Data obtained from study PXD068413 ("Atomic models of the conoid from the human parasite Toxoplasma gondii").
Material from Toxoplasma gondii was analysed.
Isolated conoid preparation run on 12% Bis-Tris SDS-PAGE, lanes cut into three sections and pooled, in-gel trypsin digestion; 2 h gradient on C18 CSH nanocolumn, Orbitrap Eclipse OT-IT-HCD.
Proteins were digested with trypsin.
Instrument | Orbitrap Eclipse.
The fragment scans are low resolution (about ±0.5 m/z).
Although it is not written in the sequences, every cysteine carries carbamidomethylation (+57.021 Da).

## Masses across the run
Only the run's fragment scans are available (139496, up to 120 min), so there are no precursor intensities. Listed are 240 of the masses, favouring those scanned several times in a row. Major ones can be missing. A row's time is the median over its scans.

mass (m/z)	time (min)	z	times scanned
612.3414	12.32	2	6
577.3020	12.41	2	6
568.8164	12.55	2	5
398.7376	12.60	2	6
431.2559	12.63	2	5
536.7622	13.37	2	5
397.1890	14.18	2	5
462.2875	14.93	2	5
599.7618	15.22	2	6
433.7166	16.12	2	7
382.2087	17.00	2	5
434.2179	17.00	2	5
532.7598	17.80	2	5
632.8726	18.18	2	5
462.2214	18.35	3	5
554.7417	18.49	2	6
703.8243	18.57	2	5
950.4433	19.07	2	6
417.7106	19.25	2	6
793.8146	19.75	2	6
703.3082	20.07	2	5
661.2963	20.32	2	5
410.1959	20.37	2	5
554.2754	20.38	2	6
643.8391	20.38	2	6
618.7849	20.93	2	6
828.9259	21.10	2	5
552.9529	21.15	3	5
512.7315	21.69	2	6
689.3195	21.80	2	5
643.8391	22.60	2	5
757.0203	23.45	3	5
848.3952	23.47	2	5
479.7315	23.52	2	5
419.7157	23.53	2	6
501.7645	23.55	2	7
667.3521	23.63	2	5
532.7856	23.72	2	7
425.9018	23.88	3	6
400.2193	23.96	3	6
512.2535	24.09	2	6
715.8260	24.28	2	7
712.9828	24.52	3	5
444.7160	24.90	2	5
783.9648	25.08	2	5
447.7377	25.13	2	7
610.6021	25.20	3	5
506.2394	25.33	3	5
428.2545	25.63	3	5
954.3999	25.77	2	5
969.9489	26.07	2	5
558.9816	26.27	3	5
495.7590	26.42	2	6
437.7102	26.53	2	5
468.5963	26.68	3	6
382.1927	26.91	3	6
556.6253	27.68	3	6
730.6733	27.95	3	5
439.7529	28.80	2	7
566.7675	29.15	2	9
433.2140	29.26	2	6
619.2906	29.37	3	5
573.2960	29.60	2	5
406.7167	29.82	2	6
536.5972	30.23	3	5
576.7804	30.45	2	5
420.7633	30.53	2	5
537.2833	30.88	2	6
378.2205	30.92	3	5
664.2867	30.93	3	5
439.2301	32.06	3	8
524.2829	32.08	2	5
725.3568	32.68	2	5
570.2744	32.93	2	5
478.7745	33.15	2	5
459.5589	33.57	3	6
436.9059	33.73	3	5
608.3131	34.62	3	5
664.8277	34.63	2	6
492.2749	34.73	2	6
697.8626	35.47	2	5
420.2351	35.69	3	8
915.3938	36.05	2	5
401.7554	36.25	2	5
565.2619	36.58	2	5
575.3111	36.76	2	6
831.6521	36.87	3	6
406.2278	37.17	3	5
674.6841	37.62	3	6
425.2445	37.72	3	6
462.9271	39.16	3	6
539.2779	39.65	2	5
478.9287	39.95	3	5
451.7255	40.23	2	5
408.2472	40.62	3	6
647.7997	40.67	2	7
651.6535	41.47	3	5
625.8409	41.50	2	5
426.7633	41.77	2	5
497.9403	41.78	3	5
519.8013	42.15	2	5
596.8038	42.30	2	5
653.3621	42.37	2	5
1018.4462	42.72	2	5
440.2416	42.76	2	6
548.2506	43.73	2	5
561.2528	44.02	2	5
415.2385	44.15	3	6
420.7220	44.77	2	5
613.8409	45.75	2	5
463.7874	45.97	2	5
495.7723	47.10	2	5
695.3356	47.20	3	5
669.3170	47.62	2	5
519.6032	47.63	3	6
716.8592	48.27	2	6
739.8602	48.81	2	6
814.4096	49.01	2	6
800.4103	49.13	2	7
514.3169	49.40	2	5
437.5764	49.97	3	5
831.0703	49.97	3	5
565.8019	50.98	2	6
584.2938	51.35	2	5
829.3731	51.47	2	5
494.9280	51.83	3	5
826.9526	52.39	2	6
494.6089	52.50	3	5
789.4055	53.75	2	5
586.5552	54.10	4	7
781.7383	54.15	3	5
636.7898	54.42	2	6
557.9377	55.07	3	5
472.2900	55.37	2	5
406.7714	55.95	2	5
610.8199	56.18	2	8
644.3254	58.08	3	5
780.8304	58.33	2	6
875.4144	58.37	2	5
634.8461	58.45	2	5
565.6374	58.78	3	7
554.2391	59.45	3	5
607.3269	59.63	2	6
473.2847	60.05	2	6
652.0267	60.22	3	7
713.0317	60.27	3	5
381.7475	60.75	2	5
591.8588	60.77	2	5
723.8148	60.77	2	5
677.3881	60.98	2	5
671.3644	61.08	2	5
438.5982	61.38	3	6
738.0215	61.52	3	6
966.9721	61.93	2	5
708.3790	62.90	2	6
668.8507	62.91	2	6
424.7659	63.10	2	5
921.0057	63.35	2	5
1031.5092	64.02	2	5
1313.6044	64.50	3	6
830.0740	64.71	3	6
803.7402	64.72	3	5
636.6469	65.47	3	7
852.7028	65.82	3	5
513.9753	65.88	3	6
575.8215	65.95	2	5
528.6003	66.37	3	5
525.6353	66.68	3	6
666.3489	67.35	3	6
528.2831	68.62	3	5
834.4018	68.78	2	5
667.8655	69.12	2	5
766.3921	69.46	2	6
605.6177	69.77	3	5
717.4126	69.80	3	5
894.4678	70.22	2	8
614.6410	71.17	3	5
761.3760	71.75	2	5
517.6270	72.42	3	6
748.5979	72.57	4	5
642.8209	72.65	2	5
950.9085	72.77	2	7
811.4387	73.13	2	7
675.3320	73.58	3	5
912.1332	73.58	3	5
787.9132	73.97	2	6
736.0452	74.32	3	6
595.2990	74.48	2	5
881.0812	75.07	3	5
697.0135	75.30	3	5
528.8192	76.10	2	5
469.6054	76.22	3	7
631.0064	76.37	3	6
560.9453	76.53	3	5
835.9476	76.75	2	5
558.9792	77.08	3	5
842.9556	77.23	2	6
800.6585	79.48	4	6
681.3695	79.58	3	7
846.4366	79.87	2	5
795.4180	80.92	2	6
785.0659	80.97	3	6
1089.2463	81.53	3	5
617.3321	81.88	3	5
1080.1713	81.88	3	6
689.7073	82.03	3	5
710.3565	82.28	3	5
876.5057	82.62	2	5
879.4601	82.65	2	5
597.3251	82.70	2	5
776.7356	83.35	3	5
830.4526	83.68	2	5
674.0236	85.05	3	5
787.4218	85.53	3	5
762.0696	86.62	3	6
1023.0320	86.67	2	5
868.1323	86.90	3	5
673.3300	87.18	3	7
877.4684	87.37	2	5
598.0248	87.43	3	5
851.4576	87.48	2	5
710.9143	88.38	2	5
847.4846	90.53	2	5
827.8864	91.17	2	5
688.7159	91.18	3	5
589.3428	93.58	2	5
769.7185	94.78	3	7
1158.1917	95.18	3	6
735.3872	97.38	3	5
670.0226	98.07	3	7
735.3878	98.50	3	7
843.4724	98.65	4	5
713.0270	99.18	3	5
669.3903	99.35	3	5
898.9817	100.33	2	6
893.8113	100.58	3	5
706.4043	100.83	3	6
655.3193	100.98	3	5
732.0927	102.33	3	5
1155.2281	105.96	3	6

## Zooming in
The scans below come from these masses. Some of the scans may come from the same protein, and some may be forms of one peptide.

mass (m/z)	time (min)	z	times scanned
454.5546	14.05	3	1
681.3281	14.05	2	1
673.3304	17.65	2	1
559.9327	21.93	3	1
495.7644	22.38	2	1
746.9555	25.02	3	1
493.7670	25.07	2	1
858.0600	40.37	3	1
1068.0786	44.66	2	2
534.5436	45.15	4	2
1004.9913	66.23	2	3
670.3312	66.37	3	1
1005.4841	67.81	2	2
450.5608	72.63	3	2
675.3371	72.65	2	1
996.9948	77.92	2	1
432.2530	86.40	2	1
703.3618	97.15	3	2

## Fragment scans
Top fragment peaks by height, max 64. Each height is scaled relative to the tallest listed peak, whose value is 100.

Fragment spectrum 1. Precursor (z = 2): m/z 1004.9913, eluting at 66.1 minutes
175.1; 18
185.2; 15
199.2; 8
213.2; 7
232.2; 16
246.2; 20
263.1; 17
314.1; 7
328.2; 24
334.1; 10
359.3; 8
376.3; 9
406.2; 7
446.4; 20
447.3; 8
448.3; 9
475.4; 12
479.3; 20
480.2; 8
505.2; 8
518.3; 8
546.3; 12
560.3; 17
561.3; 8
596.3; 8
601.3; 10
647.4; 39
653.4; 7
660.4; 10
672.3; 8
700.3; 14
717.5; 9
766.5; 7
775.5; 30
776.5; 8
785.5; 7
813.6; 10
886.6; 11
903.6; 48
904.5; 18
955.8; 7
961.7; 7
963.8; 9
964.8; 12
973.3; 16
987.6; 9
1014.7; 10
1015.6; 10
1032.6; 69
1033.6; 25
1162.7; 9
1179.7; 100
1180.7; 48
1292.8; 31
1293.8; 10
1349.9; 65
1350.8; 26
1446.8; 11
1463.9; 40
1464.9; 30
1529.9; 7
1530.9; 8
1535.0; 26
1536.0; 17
Best match: VLDM(+15.99)ANGLFEQQSNSLAR (confidence 99%)
Source protein: GOLD domain-containing protein (TGME49_237250, S8EZI3)
Fragment matches: 1179.7 y10+, 1032.6 y9+, 1349.9 y12+, 1180.7 y10+ isotope, 903.6 y8+, 1463.9 y13+, 647.4 y6+, 1292.8 y11+, 775.5 y7+, 1464.9 y13+ isotope, 1535.0 y14+, 1350.8 y12+ isotope, 1033.6 y9+ isotope, 328.2 b3+, 446.4 y4+, 246.2 y2+, 904.5 y8+ isotope, 175.1 y1+, 1536.0 y14+ isotope, 560.3 y5+, 185.2 a2+, 700.3 b7-NH3+, 475.4 b4+, 546.3 b5+, 1446.8 y13-NH3+, 886.6 y8-NH3+, 1293.8 y11+ isotope, 660.4 b6+, 813.6 b8-NH3+, 1162.7 y10-NH3+, 717.5 b7+, 776.5 y7+ isotope, 561.3 y5+ isotope, 518.3 a5+, 359.3 y3+, 213.2 b2+, 955.8 y17++

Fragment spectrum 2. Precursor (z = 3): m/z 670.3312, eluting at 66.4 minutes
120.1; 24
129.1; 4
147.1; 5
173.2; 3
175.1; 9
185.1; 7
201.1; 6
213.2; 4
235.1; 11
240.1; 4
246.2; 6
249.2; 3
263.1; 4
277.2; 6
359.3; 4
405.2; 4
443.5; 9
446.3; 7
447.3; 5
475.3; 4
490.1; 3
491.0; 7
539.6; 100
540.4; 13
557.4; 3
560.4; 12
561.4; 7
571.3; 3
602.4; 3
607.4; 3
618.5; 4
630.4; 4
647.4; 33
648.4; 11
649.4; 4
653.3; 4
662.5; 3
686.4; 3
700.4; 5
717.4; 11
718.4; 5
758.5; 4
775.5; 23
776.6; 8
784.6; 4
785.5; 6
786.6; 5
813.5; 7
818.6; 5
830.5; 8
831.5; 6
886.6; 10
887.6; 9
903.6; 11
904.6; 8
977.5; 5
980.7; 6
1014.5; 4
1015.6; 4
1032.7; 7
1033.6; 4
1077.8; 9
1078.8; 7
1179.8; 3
Same neutral mass as scan 1, in a different charge state and at about the same time. Recurring here: scan 1's y3+, y4+, y5+, y6+, y7+, y8+, y9+ and y10+.
Best match: VLDM(+15.99)ANGLFEQQSNSLAR (confidence 99%)
Source protein: GOLD domain-containing protein (TGME49_237250, S8EZI3)
Fragment matches: 647.4 y6+, 120.1 Imm-F, 775.5 y7+, 560.4 y5+, 903.6 y8+, 648.4 y6+ isotope, 717.4 b7+, 886.6 y8-NH3+, 175.1 y1+, 830.5 b8+, 904.6 y8+ isotope, 776.6 y7+ isotope, 1032.7 y9+, 446.3 y4+, 813.5 b8-NH3+, 246.2 y2+, 831.5 b8+ isotope, 700.4 b7-NH3+, 718.4 b7+ isotope, 977.5 b9+, 1033.6 y9+ isotope, 630.4 y6-NH3+, 1015.6 y9-NH3+, 475.3 b4+, 359.3 y3+, 213.2 b2+, 1179.8 y10+

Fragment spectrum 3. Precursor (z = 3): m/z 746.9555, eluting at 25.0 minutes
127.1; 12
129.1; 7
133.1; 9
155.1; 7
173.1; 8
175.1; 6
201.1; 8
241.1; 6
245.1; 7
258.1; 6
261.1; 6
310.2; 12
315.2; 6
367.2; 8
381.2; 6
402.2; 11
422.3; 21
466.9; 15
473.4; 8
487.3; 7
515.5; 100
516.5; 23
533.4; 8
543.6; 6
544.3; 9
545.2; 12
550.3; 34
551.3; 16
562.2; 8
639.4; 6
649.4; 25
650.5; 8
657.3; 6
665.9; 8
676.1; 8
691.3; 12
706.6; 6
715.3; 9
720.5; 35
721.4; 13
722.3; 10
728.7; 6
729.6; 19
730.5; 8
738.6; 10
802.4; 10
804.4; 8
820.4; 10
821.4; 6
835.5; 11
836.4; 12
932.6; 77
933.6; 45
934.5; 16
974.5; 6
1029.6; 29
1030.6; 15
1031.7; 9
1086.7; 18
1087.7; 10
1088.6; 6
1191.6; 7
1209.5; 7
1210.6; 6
Best match: no peptide assigned

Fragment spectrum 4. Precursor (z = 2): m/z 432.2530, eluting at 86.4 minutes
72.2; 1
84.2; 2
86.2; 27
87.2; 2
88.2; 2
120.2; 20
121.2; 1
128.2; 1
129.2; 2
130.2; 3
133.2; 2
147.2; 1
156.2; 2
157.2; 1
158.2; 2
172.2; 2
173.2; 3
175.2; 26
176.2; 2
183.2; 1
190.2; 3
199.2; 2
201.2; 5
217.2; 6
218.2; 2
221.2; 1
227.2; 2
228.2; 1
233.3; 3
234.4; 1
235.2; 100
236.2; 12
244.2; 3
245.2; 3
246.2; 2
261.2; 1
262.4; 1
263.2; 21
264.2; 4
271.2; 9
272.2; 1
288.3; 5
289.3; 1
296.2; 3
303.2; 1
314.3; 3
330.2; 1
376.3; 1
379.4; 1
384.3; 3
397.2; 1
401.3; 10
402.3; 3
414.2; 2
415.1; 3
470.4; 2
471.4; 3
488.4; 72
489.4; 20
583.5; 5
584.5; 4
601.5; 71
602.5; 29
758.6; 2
Best match: DFLSLLR (confidence 98%)
Source protein: Uncharacterized protein (TGME49_229620, S8F6E9)
Fragment matches: 235.2 a2+, 488.4 y4+, 601.5 y5+, 602.5 y5+ isotope, 86.2 Imm-L/I, 175.2 y1+, 263.2 b2+, 489.4 y4+ isotope, 120.2 Imm-F, 401.3 y3+, 271.2 y2-NH3+, 288.3 y2+, 583.5 y5-H2O+, 245.2 b2-H2O+, 471.4 y4-NH3+, 402.3 y3+ isotope, 384.3 y3-NH3+, 158.2 y1-NH3+, 88.2 a1+

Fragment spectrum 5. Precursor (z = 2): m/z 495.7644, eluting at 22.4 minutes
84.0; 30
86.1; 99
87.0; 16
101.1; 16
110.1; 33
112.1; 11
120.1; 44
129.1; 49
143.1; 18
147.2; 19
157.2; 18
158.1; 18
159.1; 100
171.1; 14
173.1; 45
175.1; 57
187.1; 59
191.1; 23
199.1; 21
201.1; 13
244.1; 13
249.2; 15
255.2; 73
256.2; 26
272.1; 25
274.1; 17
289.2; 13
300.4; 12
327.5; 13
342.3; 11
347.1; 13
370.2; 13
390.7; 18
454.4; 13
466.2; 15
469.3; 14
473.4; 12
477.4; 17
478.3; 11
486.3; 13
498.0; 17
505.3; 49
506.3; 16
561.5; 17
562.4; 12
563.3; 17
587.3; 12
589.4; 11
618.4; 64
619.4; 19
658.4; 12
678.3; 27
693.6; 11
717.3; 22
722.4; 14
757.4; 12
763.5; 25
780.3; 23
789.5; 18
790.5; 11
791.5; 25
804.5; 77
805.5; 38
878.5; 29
Best match: SVSVLSEGGR (confidence 99%)
Source protein: Uncharacterized protein (TGME49_229620, S8F6E9)
Fragment matches: 159.1 a2+, 86.1 Imm-L/I, 804.5 y8+, 618.4 y6+, 187.1 b2+, 175.1 y1+, 505.3 y5+, 805.5 y8+ isotope, 272.1 y3-NH3+, 717.3 y7+, 619.4 y6+ isotope, 157.2 y1-H2O+, 274.1 b3+, 506.3 y5+ isotope, 289.2 y3+, 486.3 b5+

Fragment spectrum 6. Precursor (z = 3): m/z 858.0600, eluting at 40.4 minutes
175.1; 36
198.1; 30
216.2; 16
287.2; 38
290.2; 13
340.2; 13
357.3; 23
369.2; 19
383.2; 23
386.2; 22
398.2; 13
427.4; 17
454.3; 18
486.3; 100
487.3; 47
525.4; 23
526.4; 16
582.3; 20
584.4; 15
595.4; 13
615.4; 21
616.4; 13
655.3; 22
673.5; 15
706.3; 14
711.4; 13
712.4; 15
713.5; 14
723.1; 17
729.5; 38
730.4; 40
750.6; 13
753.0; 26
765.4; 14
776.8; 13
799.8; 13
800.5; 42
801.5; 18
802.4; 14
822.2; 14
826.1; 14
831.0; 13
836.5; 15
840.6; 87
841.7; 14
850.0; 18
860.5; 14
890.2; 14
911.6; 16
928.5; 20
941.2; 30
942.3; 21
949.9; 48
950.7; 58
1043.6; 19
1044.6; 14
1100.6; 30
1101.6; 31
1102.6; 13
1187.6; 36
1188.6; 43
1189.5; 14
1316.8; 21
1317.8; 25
Best match: no peptide assigned

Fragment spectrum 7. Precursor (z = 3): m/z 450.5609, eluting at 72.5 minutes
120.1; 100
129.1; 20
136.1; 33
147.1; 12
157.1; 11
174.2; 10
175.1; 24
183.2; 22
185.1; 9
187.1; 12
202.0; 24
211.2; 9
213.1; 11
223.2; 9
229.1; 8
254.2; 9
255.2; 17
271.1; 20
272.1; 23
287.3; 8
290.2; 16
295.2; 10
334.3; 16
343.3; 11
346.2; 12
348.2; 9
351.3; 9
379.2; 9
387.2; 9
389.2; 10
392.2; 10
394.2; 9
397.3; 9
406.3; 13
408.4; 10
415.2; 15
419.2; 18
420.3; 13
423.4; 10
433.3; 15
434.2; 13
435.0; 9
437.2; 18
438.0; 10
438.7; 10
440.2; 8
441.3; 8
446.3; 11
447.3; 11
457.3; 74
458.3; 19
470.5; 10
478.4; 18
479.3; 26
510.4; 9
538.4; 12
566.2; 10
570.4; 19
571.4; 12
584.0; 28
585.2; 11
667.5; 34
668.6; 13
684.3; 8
Best match: ECFFVPINAPR (confidence 99%)
Source protein: GOLD domain-containing protein (TGME49_237250, S8EZI3)
Fragment matches: 120.1 Imm-F, 457.3 y4+, 667.5 y6+, 175.1 y1+, 272.1 b2-H2O+ or y2+, 570.4 y5+, 458.3 y4+ isotope, 437.2 b3+, 419.2 b3-H2O+, 255.2 y2-NH3+, 290.2 b2+, 334.3 y6++, 668.6 y6+ isotope, 447.3 b7++, 343.3 y3+, 566.2 b4-H2O+, 254.2 y2-H2O+, 440.2 y4-NH3+

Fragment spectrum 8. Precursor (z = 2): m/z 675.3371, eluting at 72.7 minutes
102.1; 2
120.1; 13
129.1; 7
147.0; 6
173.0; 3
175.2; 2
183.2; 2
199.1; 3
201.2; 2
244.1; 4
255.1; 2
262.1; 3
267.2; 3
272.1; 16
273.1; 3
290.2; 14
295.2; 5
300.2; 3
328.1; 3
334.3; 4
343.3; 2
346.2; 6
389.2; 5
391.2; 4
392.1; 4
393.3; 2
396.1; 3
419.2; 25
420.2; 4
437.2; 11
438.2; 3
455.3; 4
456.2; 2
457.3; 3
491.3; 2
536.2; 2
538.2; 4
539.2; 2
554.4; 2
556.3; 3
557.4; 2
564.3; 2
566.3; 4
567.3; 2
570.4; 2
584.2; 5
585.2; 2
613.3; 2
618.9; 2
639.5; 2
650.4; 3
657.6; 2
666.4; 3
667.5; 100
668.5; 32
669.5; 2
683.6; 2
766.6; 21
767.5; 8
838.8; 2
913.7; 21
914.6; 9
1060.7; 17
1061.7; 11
Same neutral mass as scan 7, at another charge and at about the same time. Shared peaks include that scan's b2+, b3+, y1+, y3+, y4+, y5+, y6+ and y6++.
Best match: ECFFVPINAPR (confidence 99%)
Source protein: GOLD domain-containing protein (TGME49_237250, S8EZI3)
Fragment matches: 667.5 y6+, 668.5 y6+ isotope, 419.2 b3-H2O+, 766.6 y7+, 913.7 y8+, 1060.7 y9+, 272.1 b2-H2O+ or y2+, 290.2 b2+, 120.1 Imm-F, 1061.7 y9+ isotope, 437.2 b3+, 914.6 y8+ isotope, 767.5 y7+ isotope, 584.2 b4+, 566.3 b4-H2O+, 334.3 y6++, 556.3 a4+, 650.4 y6-NH3+, 438.2 b3+ isotope, 262.1 a2+, 457.3 y4+, 343.3 y3+, 570.4 y5+, 585.2 b4+ isotope, 175.2 y1+, 102.1 a1+

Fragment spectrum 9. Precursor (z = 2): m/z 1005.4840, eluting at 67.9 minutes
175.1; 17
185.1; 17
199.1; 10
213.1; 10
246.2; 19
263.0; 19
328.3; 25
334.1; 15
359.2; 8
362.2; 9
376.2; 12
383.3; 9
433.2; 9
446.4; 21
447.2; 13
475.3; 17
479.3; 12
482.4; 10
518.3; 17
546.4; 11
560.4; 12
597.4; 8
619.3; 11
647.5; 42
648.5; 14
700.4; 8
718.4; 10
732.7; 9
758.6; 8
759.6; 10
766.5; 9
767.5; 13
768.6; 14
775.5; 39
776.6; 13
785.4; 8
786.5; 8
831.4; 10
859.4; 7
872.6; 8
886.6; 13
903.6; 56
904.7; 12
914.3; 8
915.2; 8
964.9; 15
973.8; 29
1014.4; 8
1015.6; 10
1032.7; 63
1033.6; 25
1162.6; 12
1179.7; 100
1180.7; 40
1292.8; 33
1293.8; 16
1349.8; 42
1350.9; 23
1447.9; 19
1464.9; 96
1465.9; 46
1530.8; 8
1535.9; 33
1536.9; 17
Compared with scan 2, this peptide measures about 0.98 Da heavier. Shared peaks include that scan's y3+, y4+, y5+, y6+, y7+, y8+, y9+ and y10+.
Best match: VLDM(+15.99)AN(+0.98)GLFEQQSNSLAR (confidence 98%)
Source protein: GOLD domain-containing protein (TGME49_237250, S8EZI3)
Fragment matches: 1179.7 y10+, 1464.9 y13+, 1032.7 y9+, 903.6 y8+, 1465.9 y13+ isotope, 647.5 y6+, 1349.8 y12+, 1180.7 y10+ isotope, 775.5 y7+, 1535.9 y14+, 1292.8 y11+, 328.3 b3+, 1033.6 y9+ isotope, 1350.9 y12+ isotope, 446.4 y4+, 1447.9 y13-NH3+, 246.2 y2+, 475.3 b4+, 175.1 y1+, 1536.9 y14+ isotope, 518.3 a5+, 1293.8 y11+ isotope, 768.6 y14++, 648.5 y6+ isotope, 776.6 y7+ isotope, 886.6 y8-NH3+, 1162.6 y10-NH3+, 560.4 y5+, 904.7 y8+ isotope, 546.4 b5+, 831.4 b8+, 759.6 y14-H2O++, 1015.6 y9-NH3+, 718.4 b7+, 700.4 b7-H2O+, 359.2 y3+, 758.6 y7-NH3+

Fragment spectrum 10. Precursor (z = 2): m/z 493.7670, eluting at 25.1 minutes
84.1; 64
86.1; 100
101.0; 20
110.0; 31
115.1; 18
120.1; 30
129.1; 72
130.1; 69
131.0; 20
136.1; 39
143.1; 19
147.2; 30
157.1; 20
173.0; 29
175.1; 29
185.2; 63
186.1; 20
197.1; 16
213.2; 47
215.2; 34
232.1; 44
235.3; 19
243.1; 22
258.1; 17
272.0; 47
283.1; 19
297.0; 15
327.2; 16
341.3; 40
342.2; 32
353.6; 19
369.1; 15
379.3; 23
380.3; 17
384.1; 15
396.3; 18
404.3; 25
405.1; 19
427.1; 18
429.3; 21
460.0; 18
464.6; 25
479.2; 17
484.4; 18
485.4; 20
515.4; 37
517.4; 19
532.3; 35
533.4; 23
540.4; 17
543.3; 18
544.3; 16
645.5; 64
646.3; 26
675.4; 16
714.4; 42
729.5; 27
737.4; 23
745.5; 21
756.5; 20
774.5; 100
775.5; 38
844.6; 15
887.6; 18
Best match: VIELQGDGR (confidence 50%); VLELQGDGR (confidence 50%)
The I/L forms fit the peaks equally well.
Source protein: Uncharacterized protein (TGME49_229620, S8F6E9)
Fragment matches (first sequence): 86.1 Imm-L/I, 774.5 y7+, 645.5 y6+, 185.2 a2+, 213.2 b2+, 232.1 y2+, 775.5 y7+ isotope, 532.3 y5+, 175.1 y1+, 404.3 y4+, 737.4 b7-H2O+, 157.1 y1-H2O+, 887.6 y8+

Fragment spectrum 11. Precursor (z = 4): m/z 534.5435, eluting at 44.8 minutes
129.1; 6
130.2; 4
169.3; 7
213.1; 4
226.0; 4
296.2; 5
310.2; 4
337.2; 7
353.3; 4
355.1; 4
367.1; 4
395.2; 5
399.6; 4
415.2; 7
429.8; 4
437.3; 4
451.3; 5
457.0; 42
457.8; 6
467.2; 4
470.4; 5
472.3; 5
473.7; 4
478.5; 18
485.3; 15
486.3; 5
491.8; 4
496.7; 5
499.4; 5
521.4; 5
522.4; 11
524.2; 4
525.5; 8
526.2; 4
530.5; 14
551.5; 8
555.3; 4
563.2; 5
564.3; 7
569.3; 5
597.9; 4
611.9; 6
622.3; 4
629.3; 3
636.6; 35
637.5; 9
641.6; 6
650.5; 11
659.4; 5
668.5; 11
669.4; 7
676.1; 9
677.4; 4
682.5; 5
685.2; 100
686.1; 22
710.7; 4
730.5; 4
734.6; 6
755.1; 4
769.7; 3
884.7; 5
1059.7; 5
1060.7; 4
Best match: VSVEGPVVPPDPDHPKPQIK (confidence 99%)
Source protein: GOLD domain-containing protein (TGME49_237250, S8EZI3)
Fragment matches: 685.2 y12++, 457.0 y12+++, 636.6 y11++, 485.3 y4+, 668.5 b7+, 650.5 b7-H2O+ or y18+++, 676.1 y12-H2O++, 415.2 b4+, 129.1 y1-H2O+, 734.6 y13++, 472.3 b5+, 569.3 b6+, 486.3 y4+ isotope, 1059.7 y9+

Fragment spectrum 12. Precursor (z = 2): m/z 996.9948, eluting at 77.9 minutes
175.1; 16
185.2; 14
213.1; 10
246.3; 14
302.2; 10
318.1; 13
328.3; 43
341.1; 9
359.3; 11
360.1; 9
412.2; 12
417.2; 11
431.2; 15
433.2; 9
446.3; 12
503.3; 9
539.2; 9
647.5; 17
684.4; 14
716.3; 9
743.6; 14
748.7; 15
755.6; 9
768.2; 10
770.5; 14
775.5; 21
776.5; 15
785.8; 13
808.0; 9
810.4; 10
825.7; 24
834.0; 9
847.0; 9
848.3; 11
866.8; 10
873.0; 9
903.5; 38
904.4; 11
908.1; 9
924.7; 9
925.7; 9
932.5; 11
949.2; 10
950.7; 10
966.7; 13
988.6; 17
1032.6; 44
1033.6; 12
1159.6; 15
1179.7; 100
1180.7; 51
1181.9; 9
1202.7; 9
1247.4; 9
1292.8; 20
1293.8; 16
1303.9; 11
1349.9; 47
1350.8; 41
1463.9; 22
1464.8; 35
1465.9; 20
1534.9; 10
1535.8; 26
Compared with scan 1, the neutral mass is about 15.99 Da lighter. The peaks in common include scan 1's y7+, y8+, y9+, y10+, y11+, y12+, y13+ and y14+.
Best match: VLDMANGLFEQQSNSLAR (confidence 99%)
Source protein: GOLD domain-containing protein (TGME49_237250, S8EZI3)
Fragment matches: 1179.7 y10+, 1180.7 y10+ isotope, 1349.9 y12+, 1032.6 y9+, 328.3 b3+, 1350.8 y12+ isotope, 903.5 y8+, 1463.9 y13+, 775.5 y7+, 1292.8 y11+, 647.5 y6+, 175.1 y1+, 1293.8 y11+ isotope, 185.2 a2+, 246.3 y2+, 684.4 b7-NH3+, 1033.6 y9+ isotope, 446.3 y4+, 359.3 y3+, 904.4 y8+ isotope, 768.2 y14++, 1534.9 y14+

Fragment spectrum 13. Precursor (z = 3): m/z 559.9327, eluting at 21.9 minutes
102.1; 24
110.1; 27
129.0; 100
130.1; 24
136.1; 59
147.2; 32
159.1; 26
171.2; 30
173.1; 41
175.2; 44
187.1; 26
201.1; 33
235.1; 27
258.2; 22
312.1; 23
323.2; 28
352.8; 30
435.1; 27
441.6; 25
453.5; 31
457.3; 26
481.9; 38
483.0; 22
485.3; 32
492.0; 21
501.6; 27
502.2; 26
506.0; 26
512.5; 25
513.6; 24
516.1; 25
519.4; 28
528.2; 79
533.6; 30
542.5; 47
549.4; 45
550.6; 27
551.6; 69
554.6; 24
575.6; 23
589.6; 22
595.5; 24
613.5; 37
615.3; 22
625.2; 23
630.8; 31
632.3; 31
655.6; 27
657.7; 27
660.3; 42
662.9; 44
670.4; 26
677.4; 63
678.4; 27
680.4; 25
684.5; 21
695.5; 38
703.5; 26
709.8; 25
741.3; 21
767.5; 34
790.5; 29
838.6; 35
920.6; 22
Best match: no confident match

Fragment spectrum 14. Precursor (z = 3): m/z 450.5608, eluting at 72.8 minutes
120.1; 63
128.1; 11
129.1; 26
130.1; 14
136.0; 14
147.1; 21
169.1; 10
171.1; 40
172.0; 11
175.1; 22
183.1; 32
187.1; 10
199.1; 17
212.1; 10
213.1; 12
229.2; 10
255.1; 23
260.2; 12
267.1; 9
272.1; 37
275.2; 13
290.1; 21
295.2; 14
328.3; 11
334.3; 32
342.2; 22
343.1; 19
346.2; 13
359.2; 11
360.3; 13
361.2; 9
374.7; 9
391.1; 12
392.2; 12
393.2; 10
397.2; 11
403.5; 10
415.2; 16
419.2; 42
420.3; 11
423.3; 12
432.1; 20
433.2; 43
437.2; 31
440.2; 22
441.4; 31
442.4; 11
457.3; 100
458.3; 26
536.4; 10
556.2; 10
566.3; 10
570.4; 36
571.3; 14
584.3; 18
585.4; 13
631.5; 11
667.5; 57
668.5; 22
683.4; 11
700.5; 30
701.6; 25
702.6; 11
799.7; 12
The same precursor as scan 7 and at about the same time. Shared peaks include scan 7's b2+, b3+, y1+, y4+, y5+, y6+ and y6++.
Best match: ECFFVPINAPR (confidence 99%)
Source protein: GOLD domain-containing protein (TGME49_237250, S8EZI3)
Fragment matches: 457.3 y4+, 120.1 Imm-F, 667.5 y6+, 419.2 b3-H2O+, 272.1 y2+, 570.4 y5+, 334.3 y6++, 437.2 b3+, 458.3 y4+ isotope, 440.2 y4-NH3+, 342.2 b5++, 175.1 y1+, 668.5 y6+ isotope, 290.1 b2+, 584.3 b4+, 571.3 y5+ isotope, 683.4 b5+, 420.3 b3-H2O+ isotope, 566.3 b4-H2O+

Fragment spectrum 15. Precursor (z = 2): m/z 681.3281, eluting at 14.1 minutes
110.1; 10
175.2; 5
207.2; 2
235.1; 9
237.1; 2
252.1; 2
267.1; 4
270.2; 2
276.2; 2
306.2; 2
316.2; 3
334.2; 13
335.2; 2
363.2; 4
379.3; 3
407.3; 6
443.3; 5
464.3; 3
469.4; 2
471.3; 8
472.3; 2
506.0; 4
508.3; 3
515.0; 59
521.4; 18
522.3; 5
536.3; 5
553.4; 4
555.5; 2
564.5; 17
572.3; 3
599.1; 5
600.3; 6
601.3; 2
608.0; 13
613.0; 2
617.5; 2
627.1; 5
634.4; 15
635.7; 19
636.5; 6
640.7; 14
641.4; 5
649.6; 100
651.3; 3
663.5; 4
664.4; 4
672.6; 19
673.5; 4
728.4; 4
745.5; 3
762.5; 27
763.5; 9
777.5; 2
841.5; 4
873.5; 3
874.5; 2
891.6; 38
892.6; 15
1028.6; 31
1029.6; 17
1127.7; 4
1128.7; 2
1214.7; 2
Best match: M(+15.99)SVHEQLGTSTR (confidence 99%)
Source protein: GOLD domain-containing protein (TGME49_237250, S8EZI3)
Fragment matches: 515.0 y9++, 891.6 y8+, 1028.6 y9+, 762.5 y7+, 672.6 precursor-H2O++, 521.4 y5+, 564.5 y10++, 1029.6 y9+ isotope, 892.6 y8+ isotope, 634.4 y6+, 608.0 y11++, 334.2 b3+, 110.1 Imm-H, 763.5 y7+ isotope, 235.1 b2+, 471.3 b4+, 600.3 b5+, 522.3 y5+ isotope, 443.3 a4+, 175.2 y1+, 1127.7 y10+, 363.2 y3+, 728.4 b6+, 841.5 b7+, 316.2 b3-H2O+, 464.3 y4+, 572.3 a5+, 873.5 y8-H2O+, 745.5 y7-NH3+, 207.2 a2+, 1128.7 y10+ isotope, 601.3 b5+ isotope, 306.2 a3+, 276.2 y2+, 472.3 b4+ isotope

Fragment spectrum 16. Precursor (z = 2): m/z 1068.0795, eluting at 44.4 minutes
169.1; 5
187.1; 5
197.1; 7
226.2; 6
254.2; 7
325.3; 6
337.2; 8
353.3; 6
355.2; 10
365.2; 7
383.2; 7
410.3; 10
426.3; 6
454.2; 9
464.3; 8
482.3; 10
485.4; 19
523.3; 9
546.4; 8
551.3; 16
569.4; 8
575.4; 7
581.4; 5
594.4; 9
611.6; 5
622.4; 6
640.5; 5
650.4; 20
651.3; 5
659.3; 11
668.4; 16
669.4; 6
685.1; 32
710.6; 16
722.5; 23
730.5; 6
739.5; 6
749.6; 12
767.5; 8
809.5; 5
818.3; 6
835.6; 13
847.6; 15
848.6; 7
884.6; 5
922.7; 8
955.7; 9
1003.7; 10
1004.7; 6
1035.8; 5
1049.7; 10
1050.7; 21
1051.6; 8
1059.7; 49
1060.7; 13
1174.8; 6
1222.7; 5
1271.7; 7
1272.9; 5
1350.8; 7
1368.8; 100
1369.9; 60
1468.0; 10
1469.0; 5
The same neutral mass as scan 11, in a different charge state and at about the same time. Shared peaks include scan 11's b6+, b7+, y4+ and y12++.
Best match: VSVEGPVVPPDPDHPKPQIK (confidence 99%)
Source protein: GOLD domain-containing protein (TGME49_237250, S8EZI3)
Fragment matches: 1368.8 y12+, 1369.9 y12+ isotope, 685.1 y12++, 650.4 b7-H2O+, 485.4 y4+, 710.6 y6+, 668.4 b7+, 551.3 b6-H2O+, 847.6 y7+, 749.6 b8-H2O+, 1468.0 y13+, 454.2 b5-H2O+, 569.4 b6+, 767.5 b8+, 1350.8 y12-H2O+, 848.6 y7+ isotope, 1174.8 y10+, 669.4 b7+ isotope, 739.5 a8+, 640.5 a7+, 651.3 b7-H2O+ isotope, 169.1 b2-H2O+, 1469.0 y13+ isotope

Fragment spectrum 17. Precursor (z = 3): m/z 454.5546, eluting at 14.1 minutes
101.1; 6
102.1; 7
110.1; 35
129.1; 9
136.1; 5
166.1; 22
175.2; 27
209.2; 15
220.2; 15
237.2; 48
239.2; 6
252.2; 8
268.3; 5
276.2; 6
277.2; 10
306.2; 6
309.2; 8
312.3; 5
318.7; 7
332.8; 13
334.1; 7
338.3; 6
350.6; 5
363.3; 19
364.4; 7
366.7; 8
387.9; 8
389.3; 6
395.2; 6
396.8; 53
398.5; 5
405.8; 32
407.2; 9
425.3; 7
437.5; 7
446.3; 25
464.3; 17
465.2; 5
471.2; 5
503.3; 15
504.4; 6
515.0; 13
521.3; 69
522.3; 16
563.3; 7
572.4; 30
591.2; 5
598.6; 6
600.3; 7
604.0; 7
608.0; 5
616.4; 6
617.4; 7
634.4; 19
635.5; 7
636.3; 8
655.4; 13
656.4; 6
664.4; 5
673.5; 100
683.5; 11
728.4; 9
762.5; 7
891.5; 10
The same neutral mass as scan 15, at another charge and at about the same time. Shared peaks include scan 15's y3+, y4+, y5+, y6+, y7+, y8+, y9++ and y11++.
Best match: M(+15.99)SVHEQLGTSTR (confidence 99%)
Source protein: GOLD domain-containing protein (TGME49_237250, S8EZI3)
Fragment matches: 521.3 y5+, 110.1 Imm-H, 405.8 y11+++, 175.2 y1+, 446.3 y8++ or y4-H2O+, 634.4 y6+, 363.3 y3+, 464.3 y4+, 522.3 y5+ isotope, 503.3 y5-H2O+, 515.0 y9++, 891.5 y8+, 728.4 b6+, 762.5 y7+, 635.5 y6+ isotope, 334.1 b3+, 617.4 y6-NH3+, 600.3 b5+, 306.2 a3+, 616.4 y6-H2O+, 276.2 y2+, 608.0 y11++, 465.2 y4+ isotope, 471.2 b4+

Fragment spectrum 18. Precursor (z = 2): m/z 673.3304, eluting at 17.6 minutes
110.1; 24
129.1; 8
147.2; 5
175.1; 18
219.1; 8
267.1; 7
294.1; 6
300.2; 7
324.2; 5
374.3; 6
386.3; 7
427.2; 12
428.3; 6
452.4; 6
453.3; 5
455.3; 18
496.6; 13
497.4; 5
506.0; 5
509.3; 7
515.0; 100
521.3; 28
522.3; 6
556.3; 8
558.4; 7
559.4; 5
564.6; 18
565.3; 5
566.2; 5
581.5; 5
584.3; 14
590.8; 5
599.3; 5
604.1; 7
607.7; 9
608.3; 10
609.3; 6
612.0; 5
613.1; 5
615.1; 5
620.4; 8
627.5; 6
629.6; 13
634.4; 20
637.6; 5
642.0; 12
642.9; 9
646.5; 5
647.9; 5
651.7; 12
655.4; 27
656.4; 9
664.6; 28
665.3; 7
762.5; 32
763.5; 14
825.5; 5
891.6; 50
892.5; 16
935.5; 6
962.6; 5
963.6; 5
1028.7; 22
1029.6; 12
Compared with scan 15, this peptide measures about 16.00 Da lighter. Shared peaks include that scan's y5+, y6+, y7+, y8+, y9+, y9++, y10++ and y11++. Shifted by that mass: scan 15's b2+ to 219.1, b4+ to 455.3, b5+ to 584.3, b7+ to 825.5.
Best match: MSVHEQLGTSTR (confidence 99%)
Source protein: GOLD domain-containing protein (TGME49_237250, S8EZI3)
Fragment matches: 515.0 y9++, 891.6 y8+, 762.5 y7+, 521.3 y5+, 664.6 precursor-H2O++, 110.1 Imm-H, 1028.7 y9+, 634.4 y6+, 175.1 y1+, 564.6 y10++, 455.3 b4+, 892.5 y8+ isotope, 763.5 y7+ isotope, 584.3 b5+, 427.2 a4+, 1029.6 y9+ isotope, 607.7 y11++, 219.1 b2+, 556.3 a5+, 300.2 b3-H2O+, 522.3 y5+ isotope, 825.5 b7+

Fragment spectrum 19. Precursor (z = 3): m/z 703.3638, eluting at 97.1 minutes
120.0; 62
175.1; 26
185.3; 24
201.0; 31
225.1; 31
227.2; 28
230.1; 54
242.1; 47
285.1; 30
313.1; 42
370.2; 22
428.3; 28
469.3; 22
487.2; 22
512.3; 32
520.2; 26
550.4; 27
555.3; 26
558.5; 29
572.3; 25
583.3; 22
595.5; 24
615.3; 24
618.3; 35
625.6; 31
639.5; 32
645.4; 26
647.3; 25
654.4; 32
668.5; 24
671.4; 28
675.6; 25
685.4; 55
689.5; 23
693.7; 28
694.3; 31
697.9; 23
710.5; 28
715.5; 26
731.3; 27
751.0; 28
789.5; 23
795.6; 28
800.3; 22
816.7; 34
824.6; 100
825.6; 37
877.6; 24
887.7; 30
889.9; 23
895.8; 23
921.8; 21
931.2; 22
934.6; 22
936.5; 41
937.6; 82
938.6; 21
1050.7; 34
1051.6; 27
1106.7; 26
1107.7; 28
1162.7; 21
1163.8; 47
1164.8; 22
Best match: DNTETQIQQILAQIEAHR (confidence 99%)
Source protein: Uncharacterized protein (TGME49_230220, S8F315)
Fragment matches: 824.6 y7+, 937.6 y8+, 230.1 b2+, 313.1 b3-H2O+ or y5++, 825.6 y7+ isotope, 1050.7 y9+, 512.3 y4+, 625.6 y5+, 710.5 y12++, 671.4 b6-H2O+, 1051.6 y9+ isotope, 175.1 y1+, 689.5 b6+, 931.2 y16-H2O++, 469.3 y8++, 938.6 y8+ isotope

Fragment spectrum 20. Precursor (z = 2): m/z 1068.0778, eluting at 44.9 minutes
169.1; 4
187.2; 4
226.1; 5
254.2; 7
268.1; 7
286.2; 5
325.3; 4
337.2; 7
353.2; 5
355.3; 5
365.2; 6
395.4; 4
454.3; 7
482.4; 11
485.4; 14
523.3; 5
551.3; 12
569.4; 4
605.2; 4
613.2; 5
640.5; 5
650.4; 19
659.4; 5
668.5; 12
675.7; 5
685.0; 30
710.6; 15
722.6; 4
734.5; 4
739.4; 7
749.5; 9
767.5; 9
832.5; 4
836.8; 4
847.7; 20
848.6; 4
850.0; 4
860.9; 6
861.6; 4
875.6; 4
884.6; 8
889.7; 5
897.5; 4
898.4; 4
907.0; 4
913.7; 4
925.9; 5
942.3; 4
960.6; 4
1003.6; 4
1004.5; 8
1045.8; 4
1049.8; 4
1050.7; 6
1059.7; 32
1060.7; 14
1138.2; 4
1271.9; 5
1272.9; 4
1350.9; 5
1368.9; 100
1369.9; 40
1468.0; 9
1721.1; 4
Same precursor as scan 16 and at about the same time. Recurring here: scan 16's b7+, b8+, y4+, y6+, y7+, y12+, y12++ and y13+.
Best match: VSVEGPVVPPDPDHPKPQIK (confidence 99%)
Source protein: GOLD domain-containing protein (TGME49_237250, S8EZI3)
Fragment matches: 1368.9 y12+, 1369.9 y12+ isotope, 685.0 y12++, 847.7 y7+, 650.4 b7-H2O+, 710.6 y6+, 485.4 y4+, 551.3 b6-H2O+, 668.5 b7+, 767.5 b8+, 1468.0 y13+, 749.5 b8-H2O+, 454.3 b5-H2O+, 268.1 b3-H2O+, 640.5 a7+, 1271.9 y11+, 925.9 y17++, 286.2 b3+, 1350.9 y12-H2O+, 1721.1 y16+, 848.6 y7+ isotope, 569.4 b6+, 734.5 y13++, 187.2 b2+, 836.8 a9+, 1272.9 y11+ isotope

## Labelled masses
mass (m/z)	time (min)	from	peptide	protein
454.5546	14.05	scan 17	M(+15.99)SVHEQLGTSTR	GOLD domain-containing protein (S8EZI3)
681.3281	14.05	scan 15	M(+15.99)SVHEQLGTSTR	GOLD domain-containing protein (S8EZI3)
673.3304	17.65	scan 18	MSVHEQLGTSTR	GOLD domain-containing protein (S8EZI3)
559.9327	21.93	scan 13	unlabelled	-
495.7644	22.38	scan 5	SVSVLSEGGR	Uncharacterized protein (S8F6E9)
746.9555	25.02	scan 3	unlabelled	-
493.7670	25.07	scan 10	VIELQGDGR (I or L uncertain)	Uncharacterized protein (S8F6E9)
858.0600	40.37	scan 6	unlabelled	-
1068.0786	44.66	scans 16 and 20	VSVEGPVVPPDPDHPKPQIK	GOLD domain-containing protein (S8EZI3)
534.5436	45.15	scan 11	VSVEGPVVPPDPDHPKPQIK	GOLD domain-containing protein (S8EZI3)
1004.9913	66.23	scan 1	VLDM(+15.99)ANGLFEQQSNSLAR	GOLD domain-containing protein (S8EZI3)
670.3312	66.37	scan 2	VLDM(+15.99)ANGLFEQQSNSLAR	GOLD domain-containing protein (S8EZI3)
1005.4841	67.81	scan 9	VLDM(+15.99)AN(+0.98)GLFEQQSNSLAR	GOLD domain-containing protein (S8EZI3)
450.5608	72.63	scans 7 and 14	ECFFVPINAPR	GOLD domain-containing protein (S8EZI3)
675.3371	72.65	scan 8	ECFFVPINAPR	GOLD domain-containing protein (S8EZI3)
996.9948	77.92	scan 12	VLDMANGLFEQQSNSLAR	GOLD domain-containing protein (S8EZI3)
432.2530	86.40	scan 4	DFLSLLR	Uncharacterized protein (S8F6E9)
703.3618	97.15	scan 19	DNTETQIQQILAQIEAHR	Uncharacterized protein (S8F315)

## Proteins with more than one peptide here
- Scans 1, 2, 7, 8, 9, 11, 12, 14, 15, 16, 17, 18 and 20: 4 peptides of GOLD domain-containing protein (TGME49_237250, S8EZI3). These scans cover residues 64-74, 92-111 and 195-224 of its 259 residues.
- Scans 4, 5 and 10: 3 peptides of Uncharacterized protein (TGME49_229620, S8F6E9). These scans cover residues 738-746, 836-842 and 966-975 of its 1012 residues.